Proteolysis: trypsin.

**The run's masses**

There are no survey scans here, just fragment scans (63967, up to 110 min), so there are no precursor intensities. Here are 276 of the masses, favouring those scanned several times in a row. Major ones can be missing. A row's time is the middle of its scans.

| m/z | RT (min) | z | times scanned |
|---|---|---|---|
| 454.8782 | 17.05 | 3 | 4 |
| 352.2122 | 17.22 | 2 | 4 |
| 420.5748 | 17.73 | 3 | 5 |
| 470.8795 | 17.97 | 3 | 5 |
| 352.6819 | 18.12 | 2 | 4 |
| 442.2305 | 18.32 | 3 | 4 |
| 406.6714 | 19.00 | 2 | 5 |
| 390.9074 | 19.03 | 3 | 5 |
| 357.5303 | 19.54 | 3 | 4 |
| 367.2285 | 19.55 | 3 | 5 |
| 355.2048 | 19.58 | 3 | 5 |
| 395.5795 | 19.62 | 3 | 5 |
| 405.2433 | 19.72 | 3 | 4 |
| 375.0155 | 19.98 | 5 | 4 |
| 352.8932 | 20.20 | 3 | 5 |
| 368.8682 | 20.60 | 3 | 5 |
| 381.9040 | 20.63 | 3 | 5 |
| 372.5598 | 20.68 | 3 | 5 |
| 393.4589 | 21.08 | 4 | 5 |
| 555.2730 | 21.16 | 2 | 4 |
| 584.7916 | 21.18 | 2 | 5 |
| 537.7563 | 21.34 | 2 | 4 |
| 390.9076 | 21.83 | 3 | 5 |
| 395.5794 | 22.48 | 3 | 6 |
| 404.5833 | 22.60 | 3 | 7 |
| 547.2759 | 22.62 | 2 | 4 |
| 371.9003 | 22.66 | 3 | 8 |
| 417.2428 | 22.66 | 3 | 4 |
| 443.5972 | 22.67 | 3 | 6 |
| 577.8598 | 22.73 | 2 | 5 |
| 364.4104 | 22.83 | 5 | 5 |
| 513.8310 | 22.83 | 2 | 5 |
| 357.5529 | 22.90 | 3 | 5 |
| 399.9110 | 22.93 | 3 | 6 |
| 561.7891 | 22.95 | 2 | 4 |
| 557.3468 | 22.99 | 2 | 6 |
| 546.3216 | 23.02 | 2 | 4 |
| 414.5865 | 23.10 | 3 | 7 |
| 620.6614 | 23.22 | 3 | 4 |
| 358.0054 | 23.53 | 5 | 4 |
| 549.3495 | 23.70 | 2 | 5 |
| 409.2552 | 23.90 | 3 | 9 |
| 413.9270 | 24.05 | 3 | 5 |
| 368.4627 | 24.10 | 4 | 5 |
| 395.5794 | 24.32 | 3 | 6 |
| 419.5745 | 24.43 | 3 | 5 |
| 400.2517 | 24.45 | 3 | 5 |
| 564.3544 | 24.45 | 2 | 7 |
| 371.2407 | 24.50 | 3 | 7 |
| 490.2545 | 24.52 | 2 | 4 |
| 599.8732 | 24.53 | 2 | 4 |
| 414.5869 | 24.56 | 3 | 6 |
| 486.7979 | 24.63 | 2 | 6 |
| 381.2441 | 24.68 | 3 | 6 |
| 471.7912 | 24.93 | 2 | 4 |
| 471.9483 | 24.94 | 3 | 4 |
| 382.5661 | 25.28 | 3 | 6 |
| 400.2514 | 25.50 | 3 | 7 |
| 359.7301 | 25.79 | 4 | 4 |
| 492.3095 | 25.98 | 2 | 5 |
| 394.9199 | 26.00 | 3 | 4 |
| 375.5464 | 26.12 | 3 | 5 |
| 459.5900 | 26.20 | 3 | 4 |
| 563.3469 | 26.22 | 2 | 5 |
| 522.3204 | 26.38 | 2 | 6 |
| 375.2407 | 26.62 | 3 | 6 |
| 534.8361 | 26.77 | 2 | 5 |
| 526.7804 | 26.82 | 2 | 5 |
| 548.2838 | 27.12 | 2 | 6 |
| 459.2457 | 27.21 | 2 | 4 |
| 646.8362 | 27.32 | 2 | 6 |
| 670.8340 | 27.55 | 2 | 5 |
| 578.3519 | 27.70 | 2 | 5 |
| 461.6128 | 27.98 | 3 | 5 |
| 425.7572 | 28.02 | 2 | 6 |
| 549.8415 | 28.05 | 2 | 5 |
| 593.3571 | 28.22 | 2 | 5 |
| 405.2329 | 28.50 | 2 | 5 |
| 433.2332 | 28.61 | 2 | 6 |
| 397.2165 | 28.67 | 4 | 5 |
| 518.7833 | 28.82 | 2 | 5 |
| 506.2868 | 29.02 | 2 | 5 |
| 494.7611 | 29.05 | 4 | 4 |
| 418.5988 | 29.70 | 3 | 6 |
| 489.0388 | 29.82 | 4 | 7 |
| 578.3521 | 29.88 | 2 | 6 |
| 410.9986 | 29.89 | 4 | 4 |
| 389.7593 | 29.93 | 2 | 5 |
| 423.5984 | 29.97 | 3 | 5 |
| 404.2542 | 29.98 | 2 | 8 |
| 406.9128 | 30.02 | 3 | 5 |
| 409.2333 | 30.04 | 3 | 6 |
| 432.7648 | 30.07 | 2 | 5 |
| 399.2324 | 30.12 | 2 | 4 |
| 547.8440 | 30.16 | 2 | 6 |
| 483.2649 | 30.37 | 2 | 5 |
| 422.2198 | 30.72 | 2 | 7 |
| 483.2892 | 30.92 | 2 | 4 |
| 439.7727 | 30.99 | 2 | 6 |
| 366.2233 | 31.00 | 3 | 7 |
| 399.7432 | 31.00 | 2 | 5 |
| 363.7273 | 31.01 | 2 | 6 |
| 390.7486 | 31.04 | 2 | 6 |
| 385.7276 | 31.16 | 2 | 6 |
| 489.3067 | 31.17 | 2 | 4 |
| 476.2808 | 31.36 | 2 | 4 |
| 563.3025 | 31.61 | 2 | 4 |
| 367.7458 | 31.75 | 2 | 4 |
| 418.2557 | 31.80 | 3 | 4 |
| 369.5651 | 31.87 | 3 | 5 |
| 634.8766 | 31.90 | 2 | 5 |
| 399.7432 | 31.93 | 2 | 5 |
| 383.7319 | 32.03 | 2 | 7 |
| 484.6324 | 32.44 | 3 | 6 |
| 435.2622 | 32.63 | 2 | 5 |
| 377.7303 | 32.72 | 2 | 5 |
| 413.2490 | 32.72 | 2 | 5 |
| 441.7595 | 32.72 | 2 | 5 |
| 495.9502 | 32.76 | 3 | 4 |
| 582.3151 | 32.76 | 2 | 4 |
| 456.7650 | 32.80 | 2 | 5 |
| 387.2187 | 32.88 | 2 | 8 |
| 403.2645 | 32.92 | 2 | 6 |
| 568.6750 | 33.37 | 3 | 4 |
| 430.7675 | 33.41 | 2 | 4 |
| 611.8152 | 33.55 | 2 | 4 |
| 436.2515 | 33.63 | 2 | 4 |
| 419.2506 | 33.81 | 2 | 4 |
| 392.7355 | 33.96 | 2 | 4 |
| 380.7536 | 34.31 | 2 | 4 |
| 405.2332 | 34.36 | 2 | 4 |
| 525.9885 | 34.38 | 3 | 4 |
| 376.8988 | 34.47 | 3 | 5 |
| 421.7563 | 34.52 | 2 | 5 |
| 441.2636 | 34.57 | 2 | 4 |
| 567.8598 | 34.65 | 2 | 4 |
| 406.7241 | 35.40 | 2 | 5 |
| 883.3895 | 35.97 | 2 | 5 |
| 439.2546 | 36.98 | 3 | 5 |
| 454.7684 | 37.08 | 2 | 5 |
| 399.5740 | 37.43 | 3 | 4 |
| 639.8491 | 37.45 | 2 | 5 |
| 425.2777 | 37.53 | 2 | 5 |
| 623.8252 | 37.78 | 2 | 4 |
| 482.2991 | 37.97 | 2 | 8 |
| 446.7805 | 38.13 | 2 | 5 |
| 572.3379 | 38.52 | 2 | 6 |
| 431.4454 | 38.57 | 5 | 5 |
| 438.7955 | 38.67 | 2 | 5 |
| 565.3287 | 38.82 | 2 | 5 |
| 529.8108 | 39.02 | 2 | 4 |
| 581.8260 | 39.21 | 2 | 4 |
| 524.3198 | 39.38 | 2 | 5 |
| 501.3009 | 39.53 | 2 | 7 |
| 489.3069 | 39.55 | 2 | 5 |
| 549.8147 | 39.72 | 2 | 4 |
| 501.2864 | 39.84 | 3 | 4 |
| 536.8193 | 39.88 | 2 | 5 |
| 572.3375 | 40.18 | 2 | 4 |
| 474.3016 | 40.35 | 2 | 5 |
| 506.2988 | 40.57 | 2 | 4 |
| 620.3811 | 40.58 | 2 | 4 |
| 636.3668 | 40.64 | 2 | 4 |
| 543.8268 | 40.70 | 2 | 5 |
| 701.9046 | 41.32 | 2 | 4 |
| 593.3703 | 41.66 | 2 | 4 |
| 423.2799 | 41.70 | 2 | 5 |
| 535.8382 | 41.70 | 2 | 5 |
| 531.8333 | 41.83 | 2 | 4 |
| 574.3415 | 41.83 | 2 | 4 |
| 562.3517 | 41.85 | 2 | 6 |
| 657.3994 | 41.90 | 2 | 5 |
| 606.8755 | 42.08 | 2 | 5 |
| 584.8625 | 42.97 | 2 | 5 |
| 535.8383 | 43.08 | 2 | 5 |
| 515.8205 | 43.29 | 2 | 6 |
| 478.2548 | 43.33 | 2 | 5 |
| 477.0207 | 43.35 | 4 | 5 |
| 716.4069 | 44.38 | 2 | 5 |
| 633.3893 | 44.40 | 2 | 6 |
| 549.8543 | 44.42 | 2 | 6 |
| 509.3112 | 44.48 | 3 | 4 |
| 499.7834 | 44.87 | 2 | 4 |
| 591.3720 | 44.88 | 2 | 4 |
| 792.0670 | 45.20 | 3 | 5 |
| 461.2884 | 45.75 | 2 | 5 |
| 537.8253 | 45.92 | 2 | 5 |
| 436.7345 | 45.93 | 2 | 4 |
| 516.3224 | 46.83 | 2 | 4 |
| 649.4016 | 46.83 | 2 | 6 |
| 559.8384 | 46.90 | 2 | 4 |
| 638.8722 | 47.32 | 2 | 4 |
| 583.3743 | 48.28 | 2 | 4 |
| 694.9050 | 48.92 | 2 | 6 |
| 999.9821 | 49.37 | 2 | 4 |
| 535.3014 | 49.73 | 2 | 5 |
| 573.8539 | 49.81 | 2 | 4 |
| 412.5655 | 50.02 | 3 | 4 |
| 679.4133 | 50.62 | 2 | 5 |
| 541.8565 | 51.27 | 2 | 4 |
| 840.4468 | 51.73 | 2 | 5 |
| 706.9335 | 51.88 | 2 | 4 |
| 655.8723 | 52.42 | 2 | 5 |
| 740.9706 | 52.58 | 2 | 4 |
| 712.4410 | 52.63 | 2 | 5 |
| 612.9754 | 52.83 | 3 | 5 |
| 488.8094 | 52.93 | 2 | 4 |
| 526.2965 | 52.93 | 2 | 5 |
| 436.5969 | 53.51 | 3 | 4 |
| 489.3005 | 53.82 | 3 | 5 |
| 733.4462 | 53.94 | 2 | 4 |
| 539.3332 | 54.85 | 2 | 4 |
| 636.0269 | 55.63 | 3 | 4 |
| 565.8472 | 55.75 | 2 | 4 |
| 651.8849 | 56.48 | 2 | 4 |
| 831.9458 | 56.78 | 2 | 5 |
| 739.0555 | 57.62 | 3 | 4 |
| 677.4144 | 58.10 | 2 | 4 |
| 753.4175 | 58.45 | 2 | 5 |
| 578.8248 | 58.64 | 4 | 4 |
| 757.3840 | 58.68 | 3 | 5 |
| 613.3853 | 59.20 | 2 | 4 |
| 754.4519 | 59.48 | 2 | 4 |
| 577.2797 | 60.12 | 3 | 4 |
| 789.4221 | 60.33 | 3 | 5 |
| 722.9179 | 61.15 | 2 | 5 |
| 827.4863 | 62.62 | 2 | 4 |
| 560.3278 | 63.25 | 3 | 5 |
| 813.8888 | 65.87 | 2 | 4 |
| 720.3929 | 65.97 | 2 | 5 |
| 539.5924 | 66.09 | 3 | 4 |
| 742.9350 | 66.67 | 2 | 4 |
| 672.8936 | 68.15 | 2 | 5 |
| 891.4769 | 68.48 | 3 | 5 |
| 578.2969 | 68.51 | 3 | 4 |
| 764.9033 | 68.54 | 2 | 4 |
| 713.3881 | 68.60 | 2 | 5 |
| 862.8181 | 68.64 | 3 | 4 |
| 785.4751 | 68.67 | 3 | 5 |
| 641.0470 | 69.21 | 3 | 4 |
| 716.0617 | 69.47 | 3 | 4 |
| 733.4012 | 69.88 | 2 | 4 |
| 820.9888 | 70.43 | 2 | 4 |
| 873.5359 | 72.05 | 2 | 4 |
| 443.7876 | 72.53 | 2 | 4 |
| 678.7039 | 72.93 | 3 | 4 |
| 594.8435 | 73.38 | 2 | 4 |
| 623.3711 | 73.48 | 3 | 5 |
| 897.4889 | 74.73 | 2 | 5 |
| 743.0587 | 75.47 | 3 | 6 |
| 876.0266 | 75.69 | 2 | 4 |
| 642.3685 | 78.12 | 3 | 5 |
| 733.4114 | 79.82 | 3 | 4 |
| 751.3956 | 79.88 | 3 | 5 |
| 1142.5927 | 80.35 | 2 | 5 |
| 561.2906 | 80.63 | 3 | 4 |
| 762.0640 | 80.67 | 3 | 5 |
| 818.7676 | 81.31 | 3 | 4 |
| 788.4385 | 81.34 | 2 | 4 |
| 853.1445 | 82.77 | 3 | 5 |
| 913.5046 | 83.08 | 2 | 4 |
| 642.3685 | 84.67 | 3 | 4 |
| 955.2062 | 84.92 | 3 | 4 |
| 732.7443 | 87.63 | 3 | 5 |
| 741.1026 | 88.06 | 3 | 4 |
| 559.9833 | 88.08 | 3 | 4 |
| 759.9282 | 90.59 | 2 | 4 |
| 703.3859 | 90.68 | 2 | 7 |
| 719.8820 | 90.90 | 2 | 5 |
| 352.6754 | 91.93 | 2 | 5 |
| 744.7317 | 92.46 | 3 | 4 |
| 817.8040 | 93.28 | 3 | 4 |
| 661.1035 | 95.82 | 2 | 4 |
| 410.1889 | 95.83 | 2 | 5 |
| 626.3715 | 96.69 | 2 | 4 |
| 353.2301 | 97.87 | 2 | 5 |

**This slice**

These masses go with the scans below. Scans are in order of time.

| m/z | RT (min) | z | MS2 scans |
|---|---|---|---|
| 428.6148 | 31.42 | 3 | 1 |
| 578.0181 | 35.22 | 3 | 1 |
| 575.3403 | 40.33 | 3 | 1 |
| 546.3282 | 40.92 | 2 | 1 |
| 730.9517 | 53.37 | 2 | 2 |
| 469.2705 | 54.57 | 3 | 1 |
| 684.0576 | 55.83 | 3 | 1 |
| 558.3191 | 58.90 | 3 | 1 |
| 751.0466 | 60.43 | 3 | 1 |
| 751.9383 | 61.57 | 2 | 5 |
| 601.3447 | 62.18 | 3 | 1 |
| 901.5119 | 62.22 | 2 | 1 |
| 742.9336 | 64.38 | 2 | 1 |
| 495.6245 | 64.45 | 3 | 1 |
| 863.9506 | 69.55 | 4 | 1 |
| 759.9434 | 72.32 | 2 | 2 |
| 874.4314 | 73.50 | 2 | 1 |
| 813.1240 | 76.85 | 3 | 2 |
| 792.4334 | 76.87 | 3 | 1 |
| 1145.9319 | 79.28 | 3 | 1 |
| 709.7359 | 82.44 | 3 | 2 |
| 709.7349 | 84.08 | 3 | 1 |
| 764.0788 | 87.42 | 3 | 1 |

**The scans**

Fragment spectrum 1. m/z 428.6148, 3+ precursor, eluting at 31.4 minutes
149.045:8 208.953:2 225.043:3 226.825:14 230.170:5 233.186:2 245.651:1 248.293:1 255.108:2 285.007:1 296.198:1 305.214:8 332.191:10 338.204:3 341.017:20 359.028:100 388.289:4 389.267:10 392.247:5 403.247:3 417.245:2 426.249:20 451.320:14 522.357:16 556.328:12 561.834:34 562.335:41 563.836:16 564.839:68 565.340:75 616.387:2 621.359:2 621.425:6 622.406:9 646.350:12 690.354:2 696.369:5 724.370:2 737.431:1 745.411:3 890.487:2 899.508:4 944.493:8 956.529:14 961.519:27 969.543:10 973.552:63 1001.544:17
Fragment matches: -
Sequence: no reliable match

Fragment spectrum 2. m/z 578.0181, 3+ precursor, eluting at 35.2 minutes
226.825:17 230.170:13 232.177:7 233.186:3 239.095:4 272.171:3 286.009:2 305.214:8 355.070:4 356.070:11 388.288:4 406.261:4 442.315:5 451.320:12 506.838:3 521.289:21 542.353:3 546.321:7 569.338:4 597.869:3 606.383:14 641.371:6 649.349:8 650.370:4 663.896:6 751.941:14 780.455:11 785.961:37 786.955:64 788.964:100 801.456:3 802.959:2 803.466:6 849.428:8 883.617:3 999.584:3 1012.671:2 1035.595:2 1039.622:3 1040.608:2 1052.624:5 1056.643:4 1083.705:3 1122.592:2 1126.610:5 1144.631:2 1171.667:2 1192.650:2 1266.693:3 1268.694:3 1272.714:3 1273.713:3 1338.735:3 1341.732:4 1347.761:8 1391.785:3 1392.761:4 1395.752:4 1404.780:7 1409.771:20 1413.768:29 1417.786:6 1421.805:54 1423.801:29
Fragment matches: whole tag (305.214) | b1 (406.261) | y2²⁺ (442.315) | y1 (451.320) | y3²⁺ (506.838) | b2 (521.289) | y4²⁺ (542.353) | y5-NH3²⁺ (597.869) | y5²⁺ (606.383) | b6²⁺ (641.371) | b3 (649.349) | y6²⁺ (663.896) | b5 (849.428) | y2 (883.617) | y3 (1012.671) | y4 (1083.705)
Sequence: [+304.2071]-TDQAEK[+304.2071]K[+304.2071] - firm

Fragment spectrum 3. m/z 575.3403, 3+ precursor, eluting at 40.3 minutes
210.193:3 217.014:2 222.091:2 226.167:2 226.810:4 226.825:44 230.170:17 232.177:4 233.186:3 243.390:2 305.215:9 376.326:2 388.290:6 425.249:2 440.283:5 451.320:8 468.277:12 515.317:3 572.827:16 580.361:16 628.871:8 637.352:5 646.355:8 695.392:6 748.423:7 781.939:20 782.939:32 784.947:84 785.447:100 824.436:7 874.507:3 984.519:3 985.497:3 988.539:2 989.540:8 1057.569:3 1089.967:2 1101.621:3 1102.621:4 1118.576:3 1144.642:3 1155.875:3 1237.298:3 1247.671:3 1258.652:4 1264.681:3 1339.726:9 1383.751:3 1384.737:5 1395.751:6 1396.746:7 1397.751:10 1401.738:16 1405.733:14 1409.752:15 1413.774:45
Fragment matches: -
Sequence: unidentified

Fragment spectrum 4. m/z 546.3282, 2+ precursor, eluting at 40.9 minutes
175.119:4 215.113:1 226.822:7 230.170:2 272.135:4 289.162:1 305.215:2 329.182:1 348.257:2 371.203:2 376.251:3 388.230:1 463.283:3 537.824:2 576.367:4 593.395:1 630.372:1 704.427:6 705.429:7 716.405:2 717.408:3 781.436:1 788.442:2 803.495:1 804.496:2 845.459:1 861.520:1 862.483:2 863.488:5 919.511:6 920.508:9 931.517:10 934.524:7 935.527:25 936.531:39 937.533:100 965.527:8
Fragment matches: y1 (175.119) | y2-NH3 (215.113) | y3-NH3 (272.135) | y3 (289.162) | whole tag (305.215) | a1 (348.257) | y4-NH3 (371.203) | b1 (376.251) | y4 (388.230) | b2 (463.283) | b3 (576.367) | b4 (704.427) | y7 (716.405) | b5 (803.495)
Sequence: [+304.2071]-ASLQVGGR - good

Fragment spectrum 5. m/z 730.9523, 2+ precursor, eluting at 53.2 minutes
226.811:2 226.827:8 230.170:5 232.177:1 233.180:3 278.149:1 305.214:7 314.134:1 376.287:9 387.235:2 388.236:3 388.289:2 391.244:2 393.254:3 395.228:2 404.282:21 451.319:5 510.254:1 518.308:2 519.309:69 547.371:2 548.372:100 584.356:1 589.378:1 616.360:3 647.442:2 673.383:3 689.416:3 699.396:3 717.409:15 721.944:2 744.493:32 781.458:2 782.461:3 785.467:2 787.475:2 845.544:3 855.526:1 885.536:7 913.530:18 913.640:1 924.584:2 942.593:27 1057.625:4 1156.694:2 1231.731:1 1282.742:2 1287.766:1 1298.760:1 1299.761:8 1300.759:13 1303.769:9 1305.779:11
Fragment matches: whole tag (305.214) | internal DPT (314.134) | a1 (376.287) | internal PTPV (395.228) | b1 (404.282) | y1 (451.319) | b2 (519.309) | y2 (548.372) | b3 (616.360) | y3 (647.442) | a4 (689.416) | b4-H2O (699.396) | b4 (717.409) | precursor-H2O²⁺ (721.944) | y4 (744.493) | y5 (845.544) | a6 (885.536) | b6 (913.530) | y6-H2O (924.584) | y6 (942.593) | y7 (1057.625)
Sequence: [+304.2071]-VDPTPVPK[+304.2071] - firm

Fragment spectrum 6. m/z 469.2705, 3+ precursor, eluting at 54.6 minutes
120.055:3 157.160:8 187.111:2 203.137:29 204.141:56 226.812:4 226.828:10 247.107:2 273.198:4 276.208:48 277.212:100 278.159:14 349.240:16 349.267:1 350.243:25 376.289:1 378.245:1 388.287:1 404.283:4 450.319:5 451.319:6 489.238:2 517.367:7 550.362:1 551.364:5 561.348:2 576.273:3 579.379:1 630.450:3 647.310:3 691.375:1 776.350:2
Fragment matches: a1 (376.289) | b1 (404.283) | y4 (489.238) | b2 (517.367) | y5 (576.273) | b3 (630.450) | y6 (647.310) | y7 (776.350)
Sequence: [+304.2071]-VLIEASGQER - good

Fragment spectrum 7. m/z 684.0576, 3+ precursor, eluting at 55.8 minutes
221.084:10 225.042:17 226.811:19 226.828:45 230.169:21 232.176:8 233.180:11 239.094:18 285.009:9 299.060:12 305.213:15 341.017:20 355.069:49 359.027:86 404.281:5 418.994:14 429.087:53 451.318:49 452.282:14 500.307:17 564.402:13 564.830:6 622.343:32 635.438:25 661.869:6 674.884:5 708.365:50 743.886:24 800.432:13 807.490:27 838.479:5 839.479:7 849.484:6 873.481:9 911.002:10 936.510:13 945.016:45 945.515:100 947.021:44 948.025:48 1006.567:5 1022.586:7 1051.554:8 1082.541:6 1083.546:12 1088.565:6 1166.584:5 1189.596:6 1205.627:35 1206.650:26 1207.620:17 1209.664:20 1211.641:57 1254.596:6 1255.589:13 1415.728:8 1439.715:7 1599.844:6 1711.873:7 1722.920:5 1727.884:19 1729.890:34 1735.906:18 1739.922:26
Fragment matches: whole tag (305.213) | y1 (451.318) | b1 (452.282) | b3²⁺ (500.307) | y2 (564.402) | b4²⁺ (564.830) | b5²⁺ (622.343) | y3 (635.438) | b7²⁺ (708.365) | b8²⁺ (743.886) | b9²⁺ (800.432) | y5 (807.490) | y7 (1051.554) | y8 (1166.584) | b7 (1415.728) | b9 (1599.844)
Sequence: [+304.2071]-FK[+304.2071]DEDGDAIK[+304.2071] - firm

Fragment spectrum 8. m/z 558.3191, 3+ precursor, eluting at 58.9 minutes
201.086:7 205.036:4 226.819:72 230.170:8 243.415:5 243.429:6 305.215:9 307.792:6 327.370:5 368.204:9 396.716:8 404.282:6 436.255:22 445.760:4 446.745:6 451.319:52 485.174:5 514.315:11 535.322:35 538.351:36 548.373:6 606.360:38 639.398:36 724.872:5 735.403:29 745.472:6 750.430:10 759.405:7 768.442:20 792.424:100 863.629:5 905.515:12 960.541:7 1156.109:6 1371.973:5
Fragment matches: internal AE (201.086) | whole tag (305.215) | b1 (436.255) | y1 (451.319) | b2 (535.322) | y2 (538.351) | b3 (606.360) | y3 (639.398) | b4 (735.403) | y4-H2O (750.430) | y4 (768.442) | b5 (792.424) | b6 (905.515)
Sequence: [+304.2071]-MVAEGIETSK[+304.2071] - firm

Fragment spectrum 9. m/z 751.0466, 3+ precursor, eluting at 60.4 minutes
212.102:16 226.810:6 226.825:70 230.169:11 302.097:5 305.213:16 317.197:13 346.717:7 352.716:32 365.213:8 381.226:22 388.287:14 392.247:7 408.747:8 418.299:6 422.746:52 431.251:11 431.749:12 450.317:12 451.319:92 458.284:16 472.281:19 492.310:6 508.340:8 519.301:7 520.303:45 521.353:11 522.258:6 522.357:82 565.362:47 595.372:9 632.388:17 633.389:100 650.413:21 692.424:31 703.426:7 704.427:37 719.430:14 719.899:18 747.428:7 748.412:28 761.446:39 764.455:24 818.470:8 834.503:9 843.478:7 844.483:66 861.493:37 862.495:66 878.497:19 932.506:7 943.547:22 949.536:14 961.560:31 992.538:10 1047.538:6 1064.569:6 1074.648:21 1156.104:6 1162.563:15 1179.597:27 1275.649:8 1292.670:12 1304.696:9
Fragment matches: whole tag (305.213) | y4²⁺ (346.717) | b1 (418.299) | y1 (451.319) | y2 (508.340) | y3 (595.372) | b4 (633.389) | y4 (692.424) | b5 (748.412) | b6-H2O (843.478) | b6 (861.493) | b7 (992.538)
Sequence: [+304.2071]-IAGSDIMM[+15.9949]SDAM[+15.9949]PSGK[+304.2071] - good or [+304.2071]-IAGSDIM[+15.9949]MSDAM[+15.9949]PSGK[+304.2071] - speculative
The peaks do not settle the modification site.

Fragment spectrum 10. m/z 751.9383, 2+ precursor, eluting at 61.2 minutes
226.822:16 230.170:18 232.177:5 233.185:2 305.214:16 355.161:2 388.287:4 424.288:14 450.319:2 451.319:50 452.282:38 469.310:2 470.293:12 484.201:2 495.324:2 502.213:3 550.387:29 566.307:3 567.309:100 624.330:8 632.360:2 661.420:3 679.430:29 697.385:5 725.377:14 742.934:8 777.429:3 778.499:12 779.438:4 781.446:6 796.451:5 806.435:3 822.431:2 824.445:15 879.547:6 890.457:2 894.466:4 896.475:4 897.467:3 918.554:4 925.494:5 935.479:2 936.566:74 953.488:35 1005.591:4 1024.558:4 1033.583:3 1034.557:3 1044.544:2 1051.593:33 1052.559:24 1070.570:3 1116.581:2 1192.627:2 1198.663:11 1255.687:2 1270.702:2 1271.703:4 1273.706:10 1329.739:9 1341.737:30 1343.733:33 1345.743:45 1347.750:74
Fragment matches: whole tag (305.214) | a1 (424.288) | y1 (451.319) | b1 (452.282) | y2 (550.387) | b2 (567.309) | b3 (624.330) | y3-H2O (661.420) | y3 (679.430) | a4 (697.385) | b4 (725.377) | precursor-H2O²⁺ (742.934) | y4 (778.499) | a5 (796.451) | b5-H2O (806.435) | b5 (824.445) | y5 (879.547) | y6-H2O (918.554) | a6 (925.494) | b6-H2O (935.479) | y6 (936.566) | b6 (953.488) | a7 (1024.558) | y7-H2O (1033.583) | y7 (1051.593) | b7 (1052.559)
Sequence: [+304.2071]-FDGTVEVK[+304.2071] - firm

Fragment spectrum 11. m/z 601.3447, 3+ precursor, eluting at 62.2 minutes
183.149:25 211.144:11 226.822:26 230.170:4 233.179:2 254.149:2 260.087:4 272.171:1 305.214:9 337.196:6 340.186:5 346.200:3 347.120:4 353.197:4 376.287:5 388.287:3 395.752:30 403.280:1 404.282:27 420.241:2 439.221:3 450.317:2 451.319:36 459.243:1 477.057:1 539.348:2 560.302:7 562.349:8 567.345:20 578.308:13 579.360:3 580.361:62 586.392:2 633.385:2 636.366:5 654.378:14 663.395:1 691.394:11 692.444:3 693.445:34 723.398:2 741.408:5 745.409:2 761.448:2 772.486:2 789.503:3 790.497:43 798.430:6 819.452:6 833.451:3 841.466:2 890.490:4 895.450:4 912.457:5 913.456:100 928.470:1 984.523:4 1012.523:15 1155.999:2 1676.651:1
Fragment matches: internal PL-CO (183.149) | internal PL (211.144) | internal SGD (260.087) | whole tag (305.214) | internal PLE (340.186) | internal SSGD (347.120) | a1 (376.287) | y4²⁺ (395.752) | b1 (404.282) | y1 (451.319) | a2 (539.348) | y2-H2O (562.349) | b2 (567.345) | y2 (580.361) | b3-H2O (636.366) | b3 (654.378) | y3 (693.445) | b4-H2O (723.398) | b4 (741.408) | y4-H2O (772.486) | y4 (790.497) | b5 (798.430) | b6-H2O (895.450) | b6 (913.456) | a7 (984.523) | b7 (1012.523)
Sequence: [+304.2071]-VYSSGDVPLEK[+304.2071] - firm

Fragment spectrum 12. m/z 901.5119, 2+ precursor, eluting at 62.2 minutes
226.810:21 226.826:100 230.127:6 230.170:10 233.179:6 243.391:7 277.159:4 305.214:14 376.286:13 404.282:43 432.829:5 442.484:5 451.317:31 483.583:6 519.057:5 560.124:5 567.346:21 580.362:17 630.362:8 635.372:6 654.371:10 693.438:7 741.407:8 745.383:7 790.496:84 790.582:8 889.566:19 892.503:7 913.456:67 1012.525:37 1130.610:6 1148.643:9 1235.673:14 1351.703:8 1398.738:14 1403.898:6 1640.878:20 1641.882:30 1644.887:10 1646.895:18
Same neutral mass as scan 11, in a different charge state and at about the same time. The peaks in common include scan 11's b3, b4, b6, b7, y1, y2, y3 and y4.
Fragment matches: whole tag (305.214) | a1 (376.286) | b1 (404.282) | y1 (451.317) | b2 (567.346) | y2 (580.362) | b3 (654.371) | y3 (693.438) | b4 (741.407) | y4 (790.496) | y5 (889.566) | precursor-H2O²⁺ (892.503) | b6 (913.456) | b7 (1012.525) | y8 (1148.643) | y9 (1235.673) | b10 (1351.703) | y10 (1398.738)
Sequence: [+304.2071]-VYSSGDVPLEK[+304.2071] - firm

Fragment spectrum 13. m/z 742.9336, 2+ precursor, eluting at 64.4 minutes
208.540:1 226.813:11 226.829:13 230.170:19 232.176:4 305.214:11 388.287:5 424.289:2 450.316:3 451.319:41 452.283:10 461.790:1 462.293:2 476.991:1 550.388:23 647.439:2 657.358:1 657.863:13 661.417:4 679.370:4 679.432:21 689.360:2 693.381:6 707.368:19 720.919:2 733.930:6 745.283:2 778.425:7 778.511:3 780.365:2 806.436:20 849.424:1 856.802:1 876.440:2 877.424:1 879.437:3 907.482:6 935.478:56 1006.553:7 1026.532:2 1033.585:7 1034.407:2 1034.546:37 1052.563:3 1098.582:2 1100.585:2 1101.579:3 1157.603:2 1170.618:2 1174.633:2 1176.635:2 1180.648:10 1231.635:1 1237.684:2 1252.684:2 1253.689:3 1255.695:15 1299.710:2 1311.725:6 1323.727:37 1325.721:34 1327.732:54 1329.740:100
Compared with scan 10, the neutral mass is about 18.01 Da lighter. Recurring here: scan 10's b1, y1, y2 and y3. Moved by the same mass: scan 10's b4 to 707.368, b5 to 806.436, b6 to 935.478, b7 to 1034.546, y7 to 1033.585.
Fragment matches: whole tag (305.214) | a1 (424.289) | y1 (451.319) | b1 (452.283) | y2 (550.388) | y3-H2O (661.417) | a4 (679.370) | y3 (679.432) | b4-H2O (689.360) | b4 (707.368) | precursor-H2O²⁺ (733.930) | b5 (806.436) | a6 (907.482) | b6 (935.478) | a7 (1006.553) | y7 (1033.585) | b7 (1034.546)
Sequence: [+304.2071]-FD[-18.0106]GTVEVK[+304.2071] - tentative or [+304.2071]-FDGT[-18.0106]VEVK[+304.2071] - speculative
The peaks do not settle the modification site.

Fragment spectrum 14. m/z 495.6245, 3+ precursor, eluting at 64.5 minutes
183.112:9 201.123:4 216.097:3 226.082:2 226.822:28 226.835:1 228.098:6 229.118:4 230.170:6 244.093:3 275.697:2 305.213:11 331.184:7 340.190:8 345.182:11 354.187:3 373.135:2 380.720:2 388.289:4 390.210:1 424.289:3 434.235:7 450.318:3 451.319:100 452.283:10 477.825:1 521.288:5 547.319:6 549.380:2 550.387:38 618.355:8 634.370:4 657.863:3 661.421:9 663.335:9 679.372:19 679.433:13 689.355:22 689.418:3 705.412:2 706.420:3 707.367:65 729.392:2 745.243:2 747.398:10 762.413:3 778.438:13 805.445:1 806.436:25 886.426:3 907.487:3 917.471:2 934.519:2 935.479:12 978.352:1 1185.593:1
Fragment matches: internal TV-H2O (183.112) | internal TV (201.123) | internal VE (229.118) | y2²⁺ (275.697) | whole tag (305.213) | a1 (424.289) | y1 (451.319) | b1 (452.283) | y2 (550.387) | y3-H2O (661.421) | a4 (679.372) | y3 (679.433) | b4-H2O (689.355) | b4 (707.367) | a5 (778.438) | b5 (806.436) | a6 (907.487) | b6-H2O (917.471) | b6 (935.479)
Sequence: [+304.2071]-FD[-18.0106]GTVEVK[+304.2071] - tentative or [+304.2071]-FDGT[-18.0106]VEVK[+304.2071] - tentative
The peaks do not settle the modification site.

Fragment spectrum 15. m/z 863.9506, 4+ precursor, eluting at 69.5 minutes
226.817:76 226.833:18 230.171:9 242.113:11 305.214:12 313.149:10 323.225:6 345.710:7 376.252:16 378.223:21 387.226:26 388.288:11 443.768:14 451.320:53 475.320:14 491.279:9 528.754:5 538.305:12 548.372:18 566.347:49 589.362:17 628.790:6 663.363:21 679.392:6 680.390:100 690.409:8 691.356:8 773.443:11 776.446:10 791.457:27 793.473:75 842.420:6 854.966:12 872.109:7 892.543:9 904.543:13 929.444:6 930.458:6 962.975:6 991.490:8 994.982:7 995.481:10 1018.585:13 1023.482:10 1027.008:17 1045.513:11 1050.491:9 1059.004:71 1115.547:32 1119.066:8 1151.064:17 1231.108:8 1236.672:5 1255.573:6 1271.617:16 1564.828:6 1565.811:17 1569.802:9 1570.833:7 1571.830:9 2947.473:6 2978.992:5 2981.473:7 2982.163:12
Fragment matches: whole tag (305.214) | b1 (376.252) | y1 (451.320) | b2 (475.320) | y2 (566.347) | b3 (589.362) | y3-NH3 (663.363) | y3 (680.390) | b4 (690.409) | b5-H2O (773.443) | y4-NH3 (776.446) | b5 (791.457) | y4 (793.473) | y5 (892.543) | b6 (904.543) | b14²⁺ (930.458) | b15²⁺ (994.982) | b15²⁺ 13C (995.481) | b7 (1018.585) | b16²⁺ (1023.482) | b17-NH3²⁺ (1050.491) | b17²⁺ (1059.004) | b18²⁺ (1115.547) | b19²⁺ (1151.064) | b22-H2O²⁺ (1271.617)
Sequence: [+304.2071]-AVNTTLNGGEQWM[+15.9949]HEGAIATGTVINDK[+304.2071] via the M+1 peak - tentative or [+304.2071]-AVNTTLNGGEQW[+15.9949]MHEGAIATGTVINDK[+304.2071] via the M+1 peak - tentative or [+304.2071]-AVNTTLNGGEQWMH[+15.9949]EGAIATGTVINDK[+304.2071] via the M+1 peak - speculative
The peaks do not settle the modification site.

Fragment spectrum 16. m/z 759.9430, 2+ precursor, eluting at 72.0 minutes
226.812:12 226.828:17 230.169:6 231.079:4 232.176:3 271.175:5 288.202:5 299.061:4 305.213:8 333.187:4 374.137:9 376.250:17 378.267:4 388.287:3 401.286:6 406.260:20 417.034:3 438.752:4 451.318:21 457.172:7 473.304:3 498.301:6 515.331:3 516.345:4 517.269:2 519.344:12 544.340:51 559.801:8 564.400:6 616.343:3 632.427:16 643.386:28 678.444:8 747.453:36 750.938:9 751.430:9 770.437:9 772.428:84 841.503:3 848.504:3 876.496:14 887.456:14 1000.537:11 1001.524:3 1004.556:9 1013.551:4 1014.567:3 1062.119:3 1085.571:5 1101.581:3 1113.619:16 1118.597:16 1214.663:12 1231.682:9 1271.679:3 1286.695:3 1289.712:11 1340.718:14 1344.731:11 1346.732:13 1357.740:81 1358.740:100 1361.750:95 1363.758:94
Fragment matches: y2-NH3 (271.175) | y2 (288.202) | whole tag (305.213) | a1 (378.267) | y3 (401.286) | b1 (406.260) | y4-NH3 (498.301) | y4 (515.331) | b2 (519.344) | b3 (632.427) | y5 (643.386) | b4 (747.453) | precursor-H2O²⁺ (750.938) | precursor-NH3²⁺ (751.430) | y6 (772.428) | a5 (848.504) | b5 (876.496) | y7 (887.456) | y8 (1000.537) | b6 (1004.556) | y9 (1113.619) | b7 (1118.597) | b8-NH3 (1214.663) | b8 (1231.682)
Sequence: [+304.2071]-TLLDEQNILR - firm
Another precursor seems to contribute: [+304.2071]-APAPEM[+15.9949]TIMGDYNLK[+304.2071] (3+), giving y1 (451.318) | b2 (473.304) | b3 (544.340) | y2 (564.400) | y3 (678.444) | b5 (770.437) | y4 (841.503) | y6 (1013.551)

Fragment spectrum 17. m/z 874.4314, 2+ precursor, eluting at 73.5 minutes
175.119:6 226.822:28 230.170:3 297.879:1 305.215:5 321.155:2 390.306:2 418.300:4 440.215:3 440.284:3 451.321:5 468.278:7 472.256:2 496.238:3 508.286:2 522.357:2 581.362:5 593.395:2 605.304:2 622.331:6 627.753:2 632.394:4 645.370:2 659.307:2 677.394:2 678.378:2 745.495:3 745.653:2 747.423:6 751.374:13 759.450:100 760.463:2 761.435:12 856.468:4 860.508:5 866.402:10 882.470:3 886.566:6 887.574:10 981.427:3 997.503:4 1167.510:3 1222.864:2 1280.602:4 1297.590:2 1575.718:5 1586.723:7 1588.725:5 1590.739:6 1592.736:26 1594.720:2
Fragment matches: y1 (175.119) | whole tag (305.215) | y2-NH3 (321.155) | a1 (440.284) | b1 (468.278) | y4 (508.286) | b2 (581.362) | y5-NH3 (605.304) | y5 (622.331) | y6 (751.374) | y7 (866.402) | b4 (882.470) | y8 (981.427) | b5 (997.503) | y9 (1167.510) | y10 (1280.602)
Sequence: [+304.2071]-YLWDDENGIYR - firm

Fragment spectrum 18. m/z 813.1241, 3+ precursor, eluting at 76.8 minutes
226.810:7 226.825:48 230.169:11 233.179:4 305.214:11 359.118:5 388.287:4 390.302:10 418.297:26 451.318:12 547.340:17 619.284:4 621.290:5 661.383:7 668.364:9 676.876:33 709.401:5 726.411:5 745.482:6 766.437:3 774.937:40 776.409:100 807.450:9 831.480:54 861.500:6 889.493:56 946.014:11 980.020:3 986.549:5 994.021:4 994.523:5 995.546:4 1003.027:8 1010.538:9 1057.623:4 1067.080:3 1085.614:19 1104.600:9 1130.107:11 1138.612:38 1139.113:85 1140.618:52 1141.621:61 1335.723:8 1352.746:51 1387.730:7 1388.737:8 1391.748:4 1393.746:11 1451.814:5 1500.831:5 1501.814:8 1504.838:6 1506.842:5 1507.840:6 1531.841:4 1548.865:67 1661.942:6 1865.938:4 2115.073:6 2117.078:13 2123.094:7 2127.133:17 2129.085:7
Fragment matches: whole tag (305.214) | internal END (359.118) | a1 (390.302) | b1 (418.297) | y1 (451.318) | b2 (547.340) | b3 (661.383) | y9-NH3²⁺ (668.364) | y9²⁺ (676.876) | y3 (709.401) | y10²⁺ (726.411) | y11²⁺ (774.937) | b4 (776.409) | precursor-NH3³⁺ (807.450) | y12²⁺ (831.480) | a5 (861.500) | b5 (889.493) | y14²⁺ (946.014) | b6 (986.549) | b15²⁺ (994.021) | b15²⁺ 13C (994.523) | y5-NH3 (995.546) | y15²⁺ (1010.538) | a7 (1057.623) | b7 (1085.614) | y9-NH3 (1335.723) | y9 (1352.746) | y10 (1451.814) | y11-NH3 (1531.841) | y11 (1548.865) | y12 (1661.942)
Sequence: [+304.2071]-LENDIPVPGSVFREEK[+304.2071] - firm

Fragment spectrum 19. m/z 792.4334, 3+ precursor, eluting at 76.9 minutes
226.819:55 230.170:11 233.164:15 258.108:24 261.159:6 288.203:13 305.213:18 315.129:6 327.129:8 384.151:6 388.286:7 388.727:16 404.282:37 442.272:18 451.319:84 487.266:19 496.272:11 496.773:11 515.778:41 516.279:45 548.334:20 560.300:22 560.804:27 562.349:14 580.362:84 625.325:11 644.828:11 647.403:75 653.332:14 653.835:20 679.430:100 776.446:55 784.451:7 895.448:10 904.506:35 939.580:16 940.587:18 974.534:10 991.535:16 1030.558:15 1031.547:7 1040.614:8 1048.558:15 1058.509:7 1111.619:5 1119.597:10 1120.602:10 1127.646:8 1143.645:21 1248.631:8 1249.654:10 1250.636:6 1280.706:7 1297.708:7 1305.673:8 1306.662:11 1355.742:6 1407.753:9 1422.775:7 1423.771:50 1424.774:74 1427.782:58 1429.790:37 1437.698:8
Fragment matches: internal FI-CO (233.164) | internal EQ (258.108) | internal FI (261.159) | whole tag (305.213) | internal GAEG (315.129) | b1 (404.282) | y1 (451.319) | b3 (548.334) | y2-H2O (562.349) | y2 (580.362) | b4 (647.403) | y3 (679.430) | b5 (776.446) | b6 (904.506) | y5 (939.580) | y5 13C (940.587) | b7 (991.535) | b8 (1048.558) | b9 (1119.597) | b9 13C (1120.602) | y7 (1127.646) | b10 (1248.631)
Sequence: [+304.2071]-VSGVEQSGAEGMFIVEK[+304.2071] - firm

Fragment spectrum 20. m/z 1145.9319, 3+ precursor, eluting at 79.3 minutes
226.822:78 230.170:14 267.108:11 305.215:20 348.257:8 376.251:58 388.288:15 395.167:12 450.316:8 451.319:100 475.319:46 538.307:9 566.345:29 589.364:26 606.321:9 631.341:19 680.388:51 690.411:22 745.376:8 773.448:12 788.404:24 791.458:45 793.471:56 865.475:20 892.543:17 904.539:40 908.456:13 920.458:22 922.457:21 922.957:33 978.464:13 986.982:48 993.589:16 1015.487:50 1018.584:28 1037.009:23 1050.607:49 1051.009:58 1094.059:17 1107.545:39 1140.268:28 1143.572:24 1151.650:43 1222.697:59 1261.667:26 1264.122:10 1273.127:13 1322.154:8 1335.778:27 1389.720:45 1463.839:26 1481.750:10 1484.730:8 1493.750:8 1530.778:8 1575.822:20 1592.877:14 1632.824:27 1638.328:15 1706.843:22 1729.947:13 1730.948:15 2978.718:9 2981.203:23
Fragment matches: internal HE (267.108) | whole tag (305.215) | a1 (348.257) | b1 (376.251) | internal HEGA (395.167) | y1 (451.319) | b2 (475.319) | y2 (566.345) | b3 (589.364) | y3 (680.388) | b4 (690.411) | b5-H2O (773.448) | b5 (791.458) | y4 (793.471) | y14²⁺ (865.475) | y5 (892.543) | b6 (904.539) | b14²⁺ (922.457) | b14²⁺ 13C (922.957) | b15-NH3²⁺ (978.464) | b15²⁺ (986.982) | y6 (993.589) | b16²⁺ (1015.487) | b7 (1018.584) | y7 (1050.607) | b17²⁺ (1051.009) | b18²⁺ (1107.545) | precursor-NH3³⁺ (1140.268) | y18-H2O²⁺ (1143.572) | y8 (1151.650) | y9 (1222.697) | b10 (1261.667) | b22-NH3²⁺ (1264.122) | b23²⁺ (1322.154) | y10 (1335.778) | b11 (1389.720) | y12 (1463.839) | b26-NH3²⁺ (1484.730) | y26²⁺ (1530.778) | b12 (1575.822) | y13 (1592.877) | b13 (1706.843) | y14 (1729.947) | y14 13C (1730.948)
Sequence: [+304.2071]-AVNTTLNGGEQWMHEGAIATGTVINDK[+304.2071] - firm

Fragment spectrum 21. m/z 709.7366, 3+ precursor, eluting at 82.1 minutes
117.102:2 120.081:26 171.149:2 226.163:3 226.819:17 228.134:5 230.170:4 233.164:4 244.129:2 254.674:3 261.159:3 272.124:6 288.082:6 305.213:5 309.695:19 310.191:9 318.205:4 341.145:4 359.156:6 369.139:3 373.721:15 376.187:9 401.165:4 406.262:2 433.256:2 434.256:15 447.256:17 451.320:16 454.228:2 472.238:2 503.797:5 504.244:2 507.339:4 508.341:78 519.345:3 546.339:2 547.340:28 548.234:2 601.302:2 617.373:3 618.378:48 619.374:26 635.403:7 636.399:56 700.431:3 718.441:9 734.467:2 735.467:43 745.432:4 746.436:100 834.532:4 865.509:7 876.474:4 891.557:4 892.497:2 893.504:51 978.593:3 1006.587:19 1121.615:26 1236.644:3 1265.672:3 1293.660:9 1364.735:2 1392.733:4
Fragment matches: F immonium (120.081) | y1²⁺ (226.163) | internal VQ (228.134) | internal FL-CO (233.164) | y2²⁺ (254.674) | internal FL (261.159) | internal N[+0.9840]GV (272.124) | internal DN[+0.9840]G (288.082) | whole tag (305.213) | y3-NH3²⁺ (310.191) | internal FLD (376.187) | internal LDN[+0.9840]G (401.165) | a1 (406.262) | b1 (434.256) | y1 (451.320) | y7²⁺ (503.797) | internal QFLD (504.244) | y2 (508.341) | a2 (519.345) | b2 (547.340) | b3 (618.378) | y3-NH3 (619.374) | y3 (636.399) | y4-NH3 (718.441) | y4 (735.467) | b4 (746.436) | y5 (834.532) | a5 (865.509) | b5-NH3 (876.474) | y6 (891.557) | b5 (893.504) | a6 (978.593) | b6 (1006.587) | b7 (1121.615) | b8 (1236.644) | a9 (1265.672) | b9 (1293.660) | y10-NH3 (1364.735) | b10 (1392.733)
Sequence: [+304.2071]-ELAQFLDN[+0.9840]GVVQGK[+304.2071] - good

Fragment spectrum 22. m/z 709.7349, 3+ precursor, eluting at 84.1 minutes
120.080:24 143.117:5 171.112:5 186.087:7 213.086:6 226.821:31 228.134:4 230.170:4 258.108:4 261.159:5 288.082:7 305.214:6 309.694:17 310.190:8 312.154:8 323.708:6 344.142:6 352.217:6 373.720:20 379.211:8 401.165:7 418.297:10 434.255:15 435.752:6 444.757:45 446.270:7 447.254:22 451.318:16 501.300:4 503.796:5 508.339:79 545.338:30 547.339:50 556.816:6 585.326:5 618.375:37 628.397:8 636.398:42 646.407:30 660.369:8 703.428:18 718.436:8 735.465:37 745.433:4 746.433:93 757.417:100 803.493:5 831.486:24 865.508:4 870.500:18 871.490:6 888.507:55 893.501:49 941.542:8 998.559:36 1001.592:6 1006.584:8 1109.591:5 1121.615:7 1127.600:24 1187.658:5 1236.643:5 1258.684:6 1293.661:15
Same precursor as scan 21, but 2 min later. The peaks in common include scan 21's b7, b8, b9, y1, y2, y3, y4 and y7²⁺.
Fragment matches: F immonium (120.080) | internal QG (186.087) | internal VQ (228.134) | internal FL (261.159) | internal DN[+0.9840]G (288.082) | whole tag (305.214) | y3-NH3²⁺ (310.190) | internal LDN[+0.9840] (344.142) | internal LDN[+0.9840]G (401.165) | b1 (434.255) | y1 (451.318) | y7²⁺ (503.796) | y2 (508.339) | b2 (547.339) | b3 (618.375) | y3 (636.398) | y4-NH3 (718.436) | y4 (735.465) | b4 (746.433) | a5 (865.508) | b5 (893.501) | b6 (1006.584) | b7 (1121.615) | b8 (1236.643) | b9 (1293.661)
Sequence: [+304.2071]-ELAQFLDN[+0.9840]GVVQGK[+304.2071] - good

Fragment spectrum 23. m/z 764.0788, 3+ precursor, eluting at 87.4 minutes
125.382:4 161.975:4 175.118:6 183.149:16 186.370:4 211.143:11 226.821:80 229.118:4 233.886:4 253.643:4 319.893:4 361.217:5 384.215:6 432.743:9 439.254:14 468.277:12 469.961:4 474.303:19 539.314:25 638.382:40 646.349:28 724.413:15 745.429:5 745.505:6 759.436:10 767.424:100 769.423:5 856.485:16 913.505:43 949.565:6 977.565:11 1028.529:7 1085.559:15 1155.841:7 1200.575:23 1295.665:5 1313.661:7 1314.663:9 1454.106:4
Fragment matches: y1 (175.118) | internal PL-CO (183.149) | internal PL (211.143) | internal VE (229.118) | y3 (361.217) | internal VEPL (439.254) | b1 (468.277) | y4 (474.303) | b2 (539.314) | b3 (638.382) | y6 (646.349) | y7 (759.436) | b4 (767.424) | y8 (856.485) | y9 (913.505) | a6 (949.565) | b6 (977.565) | y10 (1028.529) | y11 (1085.559) | y12 (1200.575) | y13-H2O (1295.665) | y13 (1313.661) | y13 13C (1314.663)
Sequence: [+304.2071]-YAVEPLLDGDGPLGDLSVR - firm

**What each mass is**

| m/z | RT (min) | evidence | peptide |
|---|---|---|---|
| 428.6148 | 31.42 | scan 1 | unknown |
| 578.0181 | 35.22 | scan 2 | [+304.2071]-TDQAEK[+304.2071]K[+304.2071] |
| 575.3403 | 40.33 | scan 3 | unknown |
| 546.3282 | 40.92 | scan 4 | [+304.2071]-ASLQVGGR |
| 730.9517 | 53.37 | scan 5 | [+304.2071]-VDPTPVPK[+304.2071] |
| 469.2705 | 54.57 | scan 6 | [+304.2071]-VLIEASGQER |
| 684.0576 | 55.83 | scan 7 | [+304.2071]-FK[+304.2071]DEDGDAIK[+304.2071] |
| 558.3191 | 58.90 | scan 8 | [+304.2071]-MVAEGIETSK[+304.2071] |
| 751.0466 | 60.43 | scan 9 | [+304.2071]-IAGSDIMM[+15.9949]SDAM[+15.9949]PSGK[+304.2071] (site uncertain) |
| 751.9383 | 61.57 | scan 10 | [+304.2071]-FDGTVEVK[+304.2071] |
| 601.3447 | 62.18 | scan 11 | [+304.2071]-VYSSGDVPLEK[+304.2071] |
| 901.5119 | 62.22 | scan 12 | [+304.2071]-VYSSGDVPLEK[+304.2071] |
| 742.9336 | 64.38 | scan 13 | [+304.2071]-FD[-18.0106]GTVEVK[+304.2071] (site uncertain) |
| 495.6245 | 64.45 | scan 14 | [+304.2071]-FD[-18.0106]GTVEVK[+304.2071] (site uncertain) |
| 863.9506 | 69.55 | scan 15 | [+304.2071]-AVNTTLNGGEQWM[+15.9949]HEGAIATGTVINDK[+304.2071] via the M+1 peak (site uncertain) |
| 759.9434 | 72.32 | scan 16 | [+304.2071]-TLLDEQNILR |
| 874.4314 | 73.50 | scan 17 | [+304.2071]-YLWDDENGIYR |
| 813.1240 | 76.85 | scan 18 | [+304.2071]-LENDIPVPGSVFREEK[+304.2071] |
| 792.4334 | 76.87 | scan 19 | [+304.2071]-VSGVEQSGAEGMFIVEK[+304.2071] |
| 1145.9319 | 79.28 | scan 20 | [+304.2071]-AVNTTLNGGEQWMHEGAIATGTVINDK[+304.2071] |
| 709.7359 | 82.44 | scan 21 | [+304.2071]-ELAQFLDN[+0.9840]GVVQGK[+304.2071] |
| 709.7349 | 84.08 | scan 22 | [+304.2071]-ELAQFLDN[+0.9840]GVVQGK[+304.2071] |
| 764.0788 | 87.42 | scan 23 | [+304.2071]-YAVEPLLDGDGPLGDLSVR |